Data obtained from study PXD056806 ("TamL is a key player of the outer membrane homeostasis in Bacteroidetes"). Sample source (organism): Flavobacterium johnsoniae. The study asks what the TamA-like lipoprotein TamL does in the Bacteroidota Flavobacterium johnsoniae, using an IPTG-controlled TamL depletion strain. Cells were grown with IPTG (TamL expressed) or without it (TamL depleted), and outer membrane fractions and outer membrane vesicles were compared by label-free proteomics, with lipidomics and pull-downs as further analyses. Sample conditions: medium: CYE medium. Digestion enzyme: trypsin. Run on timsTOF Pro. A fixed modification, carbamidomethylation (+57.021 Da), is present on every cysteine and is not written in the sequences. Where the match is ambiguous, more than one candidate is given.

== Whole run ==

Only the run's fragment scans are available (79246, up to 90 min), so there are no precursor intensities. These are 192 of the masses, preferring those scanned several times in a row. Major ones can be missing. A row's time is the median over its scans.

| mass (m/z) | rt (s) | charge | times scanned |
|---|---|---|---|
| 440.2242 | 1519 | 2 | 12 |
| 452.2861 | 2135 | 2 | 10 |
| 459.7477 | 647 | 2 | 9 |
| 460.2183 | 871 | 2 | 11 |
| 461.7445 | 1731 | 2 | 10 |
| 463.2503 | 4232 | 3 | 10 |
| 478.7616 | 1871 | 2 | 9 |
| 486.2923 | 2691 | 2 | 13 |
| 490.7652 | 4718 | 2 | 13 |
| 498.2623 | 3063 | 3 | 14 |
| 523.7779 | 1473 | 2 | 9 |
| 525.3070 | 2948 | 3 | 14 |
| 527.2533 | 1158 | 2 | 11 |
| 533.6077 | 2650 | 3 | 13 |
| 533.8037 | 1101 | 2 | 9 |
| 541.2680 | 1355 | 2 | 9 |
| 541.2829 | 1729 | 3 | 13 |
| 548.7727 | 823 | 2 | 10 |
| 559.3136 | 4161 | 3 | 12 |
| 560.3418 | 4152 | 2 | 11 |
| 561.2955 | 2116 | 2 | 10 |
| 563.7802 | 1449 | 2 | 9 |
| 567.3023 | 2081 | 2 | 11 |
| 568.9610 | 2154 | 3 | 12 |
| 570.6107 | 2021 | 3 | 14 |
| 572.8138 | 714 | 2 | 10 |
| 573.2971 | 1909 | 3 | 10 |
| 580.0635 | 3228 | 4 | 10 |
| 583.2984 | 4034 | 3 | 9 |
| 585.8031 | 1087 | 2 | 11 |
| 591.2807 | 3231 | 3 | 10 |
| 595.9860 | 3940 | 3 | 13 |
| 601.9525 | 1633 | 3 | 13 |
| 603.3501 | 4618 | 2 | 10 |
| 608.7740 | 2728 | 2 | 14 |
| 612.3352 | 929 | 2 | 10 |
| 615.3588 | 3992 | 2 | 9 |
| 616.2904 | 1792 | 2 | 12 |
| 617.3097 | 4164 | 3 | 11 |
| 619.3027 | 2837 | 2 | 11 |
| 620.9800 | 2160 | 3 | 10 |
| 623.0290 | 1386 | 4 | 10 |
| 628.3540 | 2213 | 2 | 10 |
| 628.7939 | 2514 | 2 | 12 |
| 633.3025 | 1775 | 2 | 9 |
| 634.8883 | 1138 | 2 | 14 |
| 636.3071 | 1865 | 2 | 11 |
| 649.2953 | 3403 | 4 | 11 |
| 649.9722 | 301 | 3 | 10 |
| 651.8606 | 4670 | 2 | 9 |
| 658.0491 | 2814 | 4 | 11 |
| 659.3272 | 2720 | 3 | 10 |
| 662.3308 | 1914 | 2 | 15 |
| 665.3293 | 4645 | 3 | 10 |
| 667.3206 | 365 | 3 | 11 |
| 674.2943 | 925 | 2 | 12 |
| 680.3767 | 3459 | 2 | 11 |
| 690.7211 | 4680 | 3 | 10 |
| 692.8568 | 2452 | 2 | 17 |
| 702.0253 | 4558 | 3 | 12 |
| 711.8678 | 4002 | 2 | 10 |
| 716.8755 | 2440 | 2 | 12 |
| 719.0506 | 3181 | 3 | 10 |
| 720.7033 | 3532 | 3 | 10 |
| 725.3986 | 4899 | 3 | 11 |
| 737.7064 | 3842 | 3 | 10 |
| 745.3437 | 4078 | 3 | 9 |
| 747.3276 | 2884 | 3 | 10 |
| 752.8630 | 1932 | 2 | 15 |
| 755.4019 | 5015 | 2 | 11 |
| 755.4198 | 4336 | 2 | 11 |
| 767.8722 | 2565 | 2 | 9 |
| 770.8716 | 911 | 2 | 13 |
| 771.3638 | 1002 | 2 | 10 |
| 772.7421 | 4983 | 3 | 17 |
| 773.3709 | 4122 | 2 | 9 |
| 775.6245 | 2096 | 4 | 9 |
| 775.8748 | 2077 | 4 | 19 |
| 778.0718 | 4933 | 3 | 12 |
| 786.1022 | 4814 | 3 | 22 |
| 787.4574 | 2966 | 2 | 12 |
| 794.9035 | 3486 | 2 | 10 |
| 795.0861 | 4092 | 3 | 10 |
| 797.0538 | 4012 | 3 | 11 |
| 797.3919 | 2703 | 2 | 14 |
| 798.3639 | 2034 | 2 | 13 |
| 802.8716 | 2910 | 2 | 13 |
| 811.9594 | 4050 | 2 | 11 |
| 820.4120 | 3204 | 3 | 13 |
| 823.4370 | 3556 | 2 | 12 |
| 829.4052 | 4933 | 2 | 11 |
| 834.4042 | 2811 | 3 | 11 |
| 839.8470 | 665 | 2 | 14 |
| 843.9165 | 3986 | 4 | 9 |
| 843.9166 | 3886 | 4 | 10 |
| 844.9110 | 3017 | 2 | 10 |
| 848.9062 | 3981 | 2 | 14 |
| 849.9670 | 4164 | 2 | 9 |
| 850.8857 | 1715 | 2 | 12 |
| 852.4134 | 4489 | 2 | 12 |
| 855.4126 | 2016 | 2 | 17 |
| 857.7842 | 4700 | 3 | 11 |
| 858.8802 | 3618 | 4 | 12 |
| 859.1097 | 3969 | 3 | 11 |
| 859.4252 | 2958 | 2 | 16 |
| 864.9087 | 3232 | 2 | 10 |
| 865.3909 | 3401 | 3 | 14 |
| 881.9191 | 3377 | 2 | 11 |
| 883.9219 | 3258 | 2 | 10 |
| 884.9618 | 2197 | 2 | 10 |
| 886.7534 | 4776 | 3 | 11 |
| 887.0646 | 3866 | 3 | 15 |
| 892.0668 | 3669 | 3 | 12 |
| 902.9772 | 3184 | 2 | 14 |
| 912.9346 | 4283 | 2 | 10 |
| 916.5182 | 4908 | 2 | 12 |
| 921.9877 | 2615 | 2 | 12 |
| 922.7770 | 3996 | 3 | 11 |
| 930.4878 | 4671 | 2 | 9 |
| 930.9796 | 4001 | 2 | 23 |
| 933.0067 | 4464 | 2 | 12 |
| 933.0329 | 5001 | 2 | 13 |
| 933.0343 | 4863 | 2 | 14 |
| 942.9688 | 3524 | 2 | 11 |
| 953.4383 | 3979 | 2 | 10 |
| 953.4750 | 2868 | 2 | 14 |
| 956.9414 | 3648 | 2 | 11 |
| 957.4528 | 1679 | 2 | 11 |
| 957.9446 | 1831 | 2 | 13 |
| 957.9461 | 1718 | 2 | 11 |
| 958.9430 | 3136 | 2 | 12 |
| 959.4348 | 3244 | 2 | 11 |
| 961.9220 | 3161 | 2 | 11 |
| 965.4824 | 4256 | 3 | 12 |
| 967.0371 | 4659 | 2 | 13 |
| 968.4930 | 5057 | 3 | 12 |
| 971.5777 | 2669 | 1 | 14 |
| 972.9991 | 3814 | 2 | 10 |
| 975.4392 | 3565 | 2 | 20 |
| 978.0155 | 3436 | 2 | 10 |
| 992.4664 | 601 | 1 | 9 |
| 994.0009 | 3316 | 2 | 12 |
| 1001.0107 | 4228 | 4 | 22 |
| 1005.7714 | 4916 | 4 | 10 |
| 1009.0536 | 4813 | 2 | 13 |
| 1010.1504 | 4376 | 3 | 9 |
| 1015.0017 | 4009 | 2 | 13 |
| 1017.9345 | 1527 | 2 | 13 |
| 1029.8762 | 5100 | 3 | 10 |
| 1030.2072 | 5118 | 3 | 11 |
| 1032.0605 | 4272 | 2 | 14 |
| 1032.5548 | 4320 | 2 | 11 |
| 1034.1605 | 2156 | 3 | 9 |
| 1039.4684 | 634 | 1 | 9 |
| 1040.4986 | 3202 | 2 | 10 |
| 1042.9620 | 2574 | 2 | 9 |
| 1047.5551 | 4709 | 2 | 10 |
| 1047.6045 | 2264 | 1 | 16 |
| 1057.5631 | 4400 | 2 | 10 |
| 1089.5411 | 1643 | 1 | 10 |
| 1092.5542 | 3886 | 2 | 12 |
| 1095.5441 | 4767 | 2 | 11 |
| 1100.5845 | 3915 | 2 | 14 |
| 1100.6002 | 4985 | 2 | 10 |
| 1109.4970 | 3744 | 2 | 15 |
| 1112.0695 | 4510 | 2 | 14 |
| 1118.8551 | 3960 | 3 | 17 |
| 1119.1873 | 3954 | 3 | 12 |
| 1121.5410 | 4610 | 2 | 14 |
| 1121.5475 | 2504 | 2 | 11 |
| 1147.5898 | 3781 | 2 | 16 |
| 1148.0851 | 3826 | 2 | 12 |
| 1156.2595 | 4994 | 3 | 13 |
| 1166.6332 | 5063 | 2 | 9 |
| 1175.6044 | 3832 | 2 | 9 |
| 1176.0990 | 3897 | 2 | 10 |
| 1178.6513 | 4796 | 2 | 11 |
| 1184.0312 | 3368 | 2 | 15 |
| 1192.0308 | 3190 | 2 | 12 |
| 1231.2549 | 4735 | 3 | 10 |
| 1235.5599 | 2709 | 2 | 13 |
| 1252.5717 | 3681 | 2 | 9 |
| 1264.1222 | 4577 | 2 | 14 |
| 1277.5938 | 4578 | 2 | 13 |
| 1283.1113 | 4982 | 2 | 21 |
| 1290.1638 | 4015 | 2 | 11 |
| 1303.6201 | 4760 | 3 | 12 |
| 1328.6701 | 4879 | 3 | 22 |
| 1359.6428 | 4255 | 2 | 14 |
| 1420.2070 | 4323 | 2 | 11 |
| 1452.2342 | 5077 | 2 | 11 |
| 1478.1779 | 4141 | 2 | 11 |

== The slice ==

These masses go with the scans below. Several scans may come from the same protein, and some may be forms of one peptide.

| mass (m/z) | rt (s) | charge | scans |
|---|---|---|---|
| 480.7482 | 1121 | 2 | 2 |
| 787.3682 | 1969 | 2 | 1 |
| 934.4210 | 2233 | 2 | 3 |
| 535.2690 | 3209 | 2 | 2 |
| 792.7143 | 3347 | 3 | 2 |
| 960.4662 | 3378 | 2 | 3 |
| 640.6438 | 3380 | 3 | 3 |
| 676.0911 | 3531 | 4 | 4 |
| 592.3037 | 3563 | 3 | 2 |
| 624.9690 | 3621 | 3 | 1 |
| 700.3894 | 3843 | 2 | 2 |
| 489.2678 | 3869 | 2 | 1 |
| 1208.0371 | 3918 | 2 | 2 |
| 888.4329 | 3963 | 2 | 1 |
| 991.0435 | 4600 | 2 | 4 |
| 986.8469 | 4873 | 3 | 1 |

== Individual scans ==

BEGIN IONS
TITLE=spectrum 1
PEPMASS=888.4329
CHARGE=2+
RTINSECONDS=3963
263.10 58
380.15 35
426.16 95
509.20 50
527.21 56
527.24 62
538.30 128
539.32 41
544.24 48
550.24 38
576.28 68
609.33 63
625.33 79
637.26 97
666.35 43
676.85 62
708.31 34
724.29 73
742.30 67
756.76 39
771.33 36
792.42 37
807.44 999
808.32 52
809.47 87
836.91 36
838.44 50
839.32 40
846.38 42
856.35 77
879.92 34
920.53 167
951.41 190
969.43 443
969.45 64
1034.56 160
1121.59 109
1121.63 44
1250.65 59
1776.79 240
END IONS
Best hit: DFYTQSNIPTASYLR
Assignment confidence: very high
From: N5-carboxyaminoimidazole ribonucleotide synthase (purK, A0A1J7BXD3)
Fragment matches:
807.44 y7
969.43 b8
951.41 b8-H2O
920.53 y8
1034.56 y9
538.30 y4
1121.59 y10
637.26 b5-H2O
426.16 b3
625.33 y11 2+
856.35 b7
724.29 b6-H2O
742.30 b6
609.33 y5
263.10 b2
527.21 b4
509.20 b4-H2O
839.32 b7-NH3
879.92 precursor-NH3 2+

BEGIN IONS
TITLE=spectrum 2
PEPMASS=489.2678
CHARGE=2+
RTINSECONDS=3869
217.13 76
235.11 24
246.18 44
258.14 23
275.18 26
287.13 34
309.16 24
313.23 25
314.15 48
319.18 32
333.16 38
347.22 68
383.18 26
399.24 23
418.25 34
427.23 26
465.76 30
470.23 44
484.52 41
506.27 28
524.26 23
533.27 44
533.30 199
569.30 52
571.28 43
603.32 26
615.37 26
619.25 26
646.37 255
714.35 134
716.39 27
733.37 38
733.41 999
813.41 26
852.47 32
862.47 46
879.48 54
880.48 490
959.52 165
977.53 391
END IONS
Best hit: PFSLGETVK
Assignment confidence: very high
From: Transcription termination/antitermination protein NusG (nusG, A0A1M5U8Q4)
Fragment matches:
733.41 y7
880.48 y8
977.53 precursor
646.37 y6
533.30 y5
714.35 b7-H2O
217.13 a2
347.22 y3
314.15 b3-H2O
862.47 y8-H2O
246.18 y2
716.39 y7-NH3
427.23 b4-H2O
813.41 b8-H2O
235.11 internal-FS
258.14 y5-H2O 2+

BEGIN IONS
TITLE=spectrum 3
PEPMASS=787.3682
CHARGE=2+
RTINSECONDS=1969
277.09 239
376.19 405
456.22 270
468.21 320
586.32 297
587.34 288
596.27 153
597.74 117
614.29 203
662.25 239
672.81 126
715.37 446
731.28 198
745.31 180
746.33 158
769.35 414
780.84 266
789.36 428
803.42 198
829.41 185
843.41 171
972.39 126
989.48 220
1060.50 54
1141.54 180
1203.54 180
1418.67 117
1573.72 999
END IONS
Best hit: EQIDQMNEPISNR
Assignment confidence: very high
From: Murein L,D-transpeptidase YcbB/YkuD (SAMN05444388_101617, A0A1M5GY55)
Fragment matches:
1573.72 precursor
715.37 y6
376.19 y3
468.21 b4-H2O
586.32 y5
614.29 b5
829.41 y7
745.31 b6
1203.54 y10
596.27 b5-H2O

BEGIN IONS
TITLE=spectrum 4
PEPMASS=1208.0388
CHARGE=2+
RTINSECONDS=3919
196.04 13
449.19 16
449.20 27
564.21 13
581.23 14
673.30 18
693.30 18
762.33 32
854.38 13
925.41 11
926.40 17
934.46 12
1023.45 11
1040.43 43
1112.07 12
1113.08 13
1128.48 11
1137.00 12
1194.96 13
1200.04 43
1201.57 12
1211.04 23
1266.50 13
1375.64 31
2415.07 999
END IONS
Best hit: AANNYDIYDPETNQIIMNCR
Assignment confidence: high
From: Scramblase (SAMN05444388_102618, A0A1M5JN72)
Fragment matches:
2415.07 precursor
1040.43 b9
762.33 b7
1375.64 y11
449.20 y3
934.46 y7
1137.00 y18 2+
925.41 b8
1128.48 y18-NH3 2+

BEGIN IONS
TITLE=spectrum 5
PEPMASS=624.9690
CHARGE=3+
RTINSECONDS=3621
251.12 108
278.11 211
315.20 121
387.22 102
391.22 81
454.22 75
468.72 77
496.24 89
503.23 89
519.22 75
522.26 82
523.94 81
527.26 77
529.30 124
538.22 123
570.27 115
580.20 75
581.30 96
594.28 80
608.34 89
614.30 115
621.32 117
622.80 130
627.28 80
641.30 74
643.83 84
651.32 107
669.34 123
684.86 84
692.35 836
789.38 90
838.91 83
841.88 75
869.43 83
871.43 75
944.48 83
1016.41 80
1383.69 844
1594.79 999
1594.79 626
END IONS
Best hit: MFPNPNDIYLHDTPAK
Assignment confidence: high
From: Murein L,D-transpeptidase YcbB/YkuD (SAMN05444388_101617, A0A1M5GY55)
Fragment matches:
1594.79 y14
1383.69 y12
692.35 y12 2+
538.22 internal-PNPND
315.20 y3
251.12 a2
651.32 y6-NH3
789.38 y14-NH3 2+
643.83 y11 2+
944.48 y8
391.22 y7 2+
871.43 y15 2+

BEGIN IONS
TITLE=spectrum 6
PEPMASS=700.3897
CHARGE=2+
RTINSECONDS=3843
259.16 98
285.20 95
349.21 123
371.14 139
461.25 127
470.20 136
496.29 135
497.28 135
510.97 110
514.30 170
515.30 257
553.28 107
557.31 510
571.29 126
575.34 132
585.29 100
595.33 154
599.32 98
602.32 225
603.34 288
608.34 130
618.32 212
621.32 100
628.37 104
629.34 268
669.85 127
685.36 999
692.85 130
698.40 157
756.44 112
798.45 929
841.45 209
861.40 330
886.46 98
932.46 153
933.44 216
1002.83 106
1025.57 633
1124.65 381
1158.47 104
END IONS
Best hit: AGFVNIIGNPNVGK
Assignment confidence: high
From: GTPase Era (era, A0A1M5UDU2)
Fragment matches:
685.36 y7
798.45 y8
1025.57 y10
1124.65 y11
602.32 b6
514.30 y5
497.28 y5-NH3
585.29 b6-NH3

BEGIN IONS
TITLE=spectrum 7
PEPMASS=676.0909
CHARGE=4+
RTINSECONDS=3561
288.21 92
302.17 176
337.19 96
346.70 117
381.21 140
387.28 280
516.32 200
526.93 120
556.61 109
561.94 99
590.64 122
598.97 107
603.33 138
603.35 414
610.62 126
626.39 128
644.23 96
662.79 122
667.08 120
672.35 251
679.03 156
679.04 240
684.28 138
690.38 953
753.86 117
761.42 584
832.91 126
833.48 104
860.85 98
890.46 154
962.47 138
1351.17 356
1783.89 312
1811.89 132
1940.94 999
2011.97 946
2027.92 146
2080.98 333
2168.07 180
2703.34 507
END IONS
Best hit: IKEGIDDAKHNLQDSFEASSEVLR
Assignment confidence: high
From: Gas vesicle protein (Fjoh_1010, A5FL77)
Fragment matches:
1940.94 b17
690.38 y6
2011.97 b18
761.42 y7
603.35 y5
1351.17 precursor 2+
2080.98 b19-H2O
387.28 y3
516.32 y4
2168.07 b20-H2O
302.17 y5 2+
890.46 y8
381.21 y7 2+
962.47 b17-NH3 2+
1811.89 b16
832.91 b15 2+
337.19 y6-NH3 2+
288.21 y2

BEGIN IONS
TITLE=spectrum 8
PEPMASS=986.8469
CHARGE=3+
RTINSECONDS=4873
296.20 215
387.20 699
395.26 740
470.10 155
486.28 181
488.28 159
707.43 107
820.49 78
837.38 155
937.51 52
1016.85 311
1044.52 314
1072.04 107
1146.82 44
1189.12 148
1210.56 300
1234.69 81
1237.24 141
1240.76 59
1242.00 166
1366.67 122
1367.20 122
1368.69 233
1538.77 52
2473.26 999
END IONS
Best hit: IICVPVSDPIWNSLNDLSDINPHLVK
Assignment confidence: low
From: Inorganic pyrophosphatase (ppa, A0A1M5GLT1), if the peptide is right
Fragment matches:
2473.26 y22
387.20 b3
486.28 b4
1366.67 y24 2+
707.43 y6
820.49 y7

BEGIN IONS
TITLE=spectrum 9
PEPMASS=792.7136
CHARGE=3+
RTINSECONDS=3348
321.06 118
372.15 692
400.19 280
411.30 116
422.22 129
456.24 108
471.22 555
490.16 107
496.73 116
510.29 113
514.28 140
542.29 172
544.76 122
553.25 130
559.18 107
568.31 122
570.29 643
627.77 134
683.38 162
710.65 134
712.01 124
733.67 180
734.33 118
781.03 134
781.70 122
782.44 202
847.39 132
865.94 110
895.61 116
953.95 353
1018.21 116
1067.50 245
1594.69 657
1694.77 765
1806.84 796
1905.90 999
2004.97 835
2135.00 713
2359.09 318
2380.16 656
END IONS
Best hit: NQEVVIVGAGDSACEEAHYLSK
Assignment confidence: high
From: Thioredoxin reductase (SAMN05444388_103181, A0A1M5KRI0)
Fragment matches:
1905.90 y18
2004.97 y19
1806.84 y17
372.15 b3
1594.69 y15
570.29 b5
471.22 b4
1067.50 y20 2+
782.44 b7
683.38 b6
847.39 y16 2+
553.25 b5-NH3
712.01 y20 3+
411.30 internal-VVIV
510.29 y4
456.24 internal-QEVV
490.16 internal-ACEE

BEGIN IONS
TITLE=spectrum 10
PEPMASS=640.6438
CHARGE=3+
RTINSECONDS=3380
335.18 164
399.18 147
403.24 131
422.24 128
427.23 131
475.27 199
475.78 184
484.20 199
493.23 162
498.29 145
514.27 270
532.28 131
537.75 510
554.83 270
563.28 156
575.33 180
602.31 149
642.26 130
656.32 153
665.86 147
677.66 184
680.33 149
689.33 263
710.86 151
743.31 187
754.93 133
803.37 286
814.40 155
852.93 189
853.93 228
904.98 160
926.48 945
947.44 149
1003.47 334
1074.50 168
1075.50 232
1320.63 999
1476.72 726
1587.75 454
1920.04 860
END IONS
Best hit: TNVEGVFVAGDAADHVYR
Assignment confidence: high
From: Thioredoxin reductase (SAMN05444388_103181, A0A1M5KRI0)
Fragment matches:
1320.63 y12
1476.72 y14
537.75 y10 2+
1587.75 y15-H2O
1003.47 y9
803.37 y15 2+
689.33 y5
484.20 b5-NH3
852.93 y16 2+
1074.50 y10
493.23 y9-H2O 2+
814.40 y7-NH3

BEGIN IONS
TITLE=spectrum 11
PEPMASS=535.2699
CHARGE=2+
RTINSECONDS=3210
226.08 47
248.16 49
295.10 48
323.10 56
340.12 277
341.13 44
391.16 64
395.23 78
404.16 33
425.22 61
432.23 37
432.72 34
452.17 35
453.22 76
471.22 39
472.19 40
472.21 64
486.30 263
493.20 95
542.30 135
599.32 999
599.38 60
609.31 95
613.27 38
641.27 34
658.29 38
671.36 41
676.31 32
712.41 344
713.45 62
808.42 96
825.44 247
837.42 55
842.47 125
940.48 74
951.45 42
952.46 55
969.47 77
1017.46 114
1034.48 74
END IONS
Best hit: ENNLGFFTK
Assignment confidence: very high
From: Scramblase (SAMN05444388_102618, A0A1M5JN72)
Fragment matches:
599.32 y5
712.41 y6
340.12 b3-H2O
542.30 y4
808.42 y7-H2O
395.23 y3
453.22 b4-H2O
940.48 y8
248.16 y2
226.08 b2-H2O
471.22 b4
658.29 b6-NH3
432.23 internal-NLGF

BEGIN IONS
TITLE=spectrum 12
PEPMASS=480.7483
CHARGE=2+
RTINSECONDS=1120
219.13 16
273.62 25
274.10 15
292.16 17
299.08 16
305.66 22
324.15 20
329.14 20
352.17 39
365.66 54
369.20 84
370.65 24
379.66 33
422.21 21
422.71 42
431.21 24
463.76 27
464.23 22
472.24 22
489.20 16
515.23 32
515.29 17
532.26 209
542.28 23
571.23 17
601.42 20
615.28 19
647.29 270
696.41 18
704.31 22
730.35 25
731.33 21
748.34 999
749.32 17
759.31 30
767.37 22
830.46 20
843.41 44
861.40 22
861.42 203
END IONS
Best hit: VLTDYHGR
Assignment confidence: very high
From: Uncharacterized protein (SAMN05444388_11023, A0A1M5SJM9)
Fragment matches:
748.34 y6
647.29 y5
532.26 y4
861.42 y7
369.20 y3
365.66 y6-H2O 2+
843.41 y7-H2O
352.17 y3-NH3
515.23 y4-NH3
431.21 y7 2+
422.21 y7-H2O 2+
324.15 y5 2+

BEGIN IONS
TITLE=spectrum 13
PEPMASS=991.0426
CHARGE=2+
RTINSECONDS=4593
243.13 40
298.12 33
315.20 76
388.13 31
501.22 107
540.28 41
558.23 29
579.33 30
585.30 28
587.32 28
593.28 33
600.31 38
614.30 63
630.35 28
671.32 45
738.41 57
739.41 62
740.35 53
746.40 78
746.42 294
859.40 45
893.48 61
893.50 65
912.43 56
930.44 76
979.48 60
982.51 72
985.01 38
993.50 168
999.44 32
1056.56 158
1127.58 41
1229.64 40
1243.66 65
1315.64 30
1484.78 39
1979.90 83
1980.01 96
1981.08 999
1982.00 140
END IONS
Best hit: not identified

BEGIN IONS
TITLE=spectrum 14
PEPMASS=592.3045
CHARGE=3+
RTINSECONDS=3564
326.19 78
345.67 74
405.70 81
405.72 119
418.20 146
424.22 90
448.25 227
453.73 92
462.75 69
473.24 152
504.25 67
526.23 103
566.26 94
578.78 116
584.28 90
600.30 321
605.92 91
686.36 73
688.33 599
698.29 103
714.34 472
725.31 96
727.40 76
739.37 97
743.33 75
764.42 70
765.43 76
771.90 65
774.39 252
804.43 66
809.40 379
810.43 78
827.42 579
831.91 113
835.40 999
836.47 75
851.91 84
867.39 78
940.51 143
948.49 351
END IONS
Best hit: LNKDENLLFSQYYK
Assignment confidence: very high
From: Murein L,D-transpeptidase YcbB/YkuD (SAMN05444388_101617, A0A1M5GY55)
Fragment matches:
835.40 y6
688.33 y5
827.42 b7
714.34 b6
948.49 y7
600.30 b5
774.39 y12 2+
473.24 y3
418.20 y6 2+
940.51 b8
526.23 internal-FSQY
405.70 b7-NH3 2+

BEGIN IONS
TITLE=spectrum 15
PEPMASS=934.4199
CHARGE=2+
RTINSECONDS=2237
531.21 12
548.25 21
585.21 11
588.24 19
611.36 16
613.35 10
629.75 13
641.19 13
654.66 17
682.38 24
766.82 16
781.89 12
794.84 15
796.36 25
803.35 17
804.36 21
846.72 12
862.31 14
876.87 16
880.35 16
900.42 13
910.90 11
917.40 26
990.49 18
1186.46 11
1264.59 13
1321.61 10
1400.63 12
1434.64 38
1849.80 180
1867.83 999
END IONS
Best hit: VYGNNGCNGYSASYTLK
Assignment confidence: high
From: DUF306 domain-containing protein (Fjoh_0275, A5FNB6)
Fragment matches:
1867.83 precursor
1434.64 y13
548.25 b5
588.24 b6-NH3
803.35 y15 2+
794.84 y15-NH3 2+
862.31 b8-NH3
1186.46 b11

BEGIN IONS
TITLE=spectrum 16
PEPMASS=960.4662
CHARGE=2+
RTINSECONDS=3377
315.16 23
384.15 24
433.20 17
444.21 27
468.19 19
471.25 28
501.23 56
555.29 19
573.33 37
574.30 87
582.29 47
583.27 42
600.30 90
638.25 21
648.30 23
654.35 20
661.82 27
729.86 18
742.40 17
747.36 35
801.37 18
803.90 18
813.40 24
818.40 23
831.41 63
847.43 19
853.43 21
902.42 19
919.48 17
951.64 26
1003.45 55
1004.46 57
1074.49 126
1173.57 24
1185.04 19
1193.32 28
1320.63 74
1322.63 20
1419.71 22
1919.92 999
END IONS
The same neutral mass as scan 10, at another charge and at about the same time. Recurring here: scan 10's y9, y10 and y12.
Best hit: TNVEGVFVAGDAADHVYR
Assignment confidence: very high
From: Thioredoxin reductase (SAMN05444388_103181, A0A1M5KRI0)
Fragment matches:
1919.92 precursor
1074.49 y10
600.30 b6
574.30 y4
1320.63 y12
831.41 y7
1004.46 y9 M+1
501.23 b5
1003.45 y9
582.29 b6-H2O
583.27 b6-NH3
747.36 b7
444.21 b4
1173.57 y11
813.40 y7-H2O
315.16 b3
1419.71 y13
729.86 y14-H2O 2+

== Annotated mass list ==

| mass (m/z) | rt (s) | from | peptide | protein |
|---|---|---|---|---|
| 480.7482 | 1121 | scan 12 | VLTDYHGR | Uncharacterized protein (A0A1M5SJM9) |
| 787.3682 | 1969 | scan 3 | EQIDQMNEPISNR | Murein L,D-transpeptidase YcbB/YkuD (A0A1M5GY55) |
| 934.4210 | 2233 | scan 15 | VYGNNGCNGYSASYTLK | DUF306 domain-containing protein (A5FNB6) |
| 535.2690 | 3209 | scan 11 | ENNLGFFTK | Scramblase (A0A1M5JN72) |
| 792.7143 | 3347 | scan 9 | NQEVVIVGAGDSACEEAHYLSK | Thioredoxin reductase (A0A1M5KRI0) |
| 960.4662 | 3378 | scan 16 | TNVEGVFVAGDAADHVYR | Thioredoxin reductase (A0A1M5KRI0) |
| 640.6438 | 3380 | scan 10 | TNVEGVFVAGDAADHVYR | Thioredoxin reductase (A0A1M5KRI0) |
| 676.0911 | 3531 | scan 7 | IKEGIDDAKHNLQDSFEASSEVLR | Gas vesicle protein (A5FL77) |
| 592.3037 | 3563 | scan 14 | LNKDENLLFSQYYK | Murein L,D-transpeptidase YcbB/YkuD (A0A1M5GY55) |
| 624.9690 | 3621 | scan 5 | MFPNPNDIYLHDTPAK | Murein L,D-transpeptidase YcbB/YkuD (A0A1M5GY55) |
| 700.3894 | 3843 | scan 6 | AGFVNIIGNPNVGK | era |
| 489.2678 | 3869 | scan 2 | PFSLGETVK | nusG |
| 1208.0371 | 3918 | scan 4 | AANNYDIYDPETNQIIMNCR | Scramblase (A0A1M5JN72) |
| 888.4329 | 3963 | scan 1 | DFYTQSNIPTASYLR | purK |
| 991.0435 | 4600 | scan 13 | not assigned | - |
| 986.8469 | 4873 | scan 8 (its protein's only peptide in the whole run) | IICVPVSDPIWNSLNDLSDINPHLVK (uncertain) | ppa, if the peptide is right (rests on one peptide) |

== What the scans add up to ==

- Scans 3, 5 and 14: 3 peptides of Murein L,D-transpeptidase YcbB/YkuD (SAMN05444388_101617, A0A1M5GY55). These scans cover residues 190-203, 290-302 and 425-440 of its 539 residues.
- Scans 4 and 11: 2 peptides of Scramblase (SAMN05444388_102618, A0A1M5JN72). These scans cover residues 21-49 of its 195 residues.
- Scans 9, 10 and 16: 2 peptides of Thioredoxin reductase (SAMN05444388_103181, A0A1M5KRI0). These scans cover residues 150-171 and 274-291 of its 315 residues.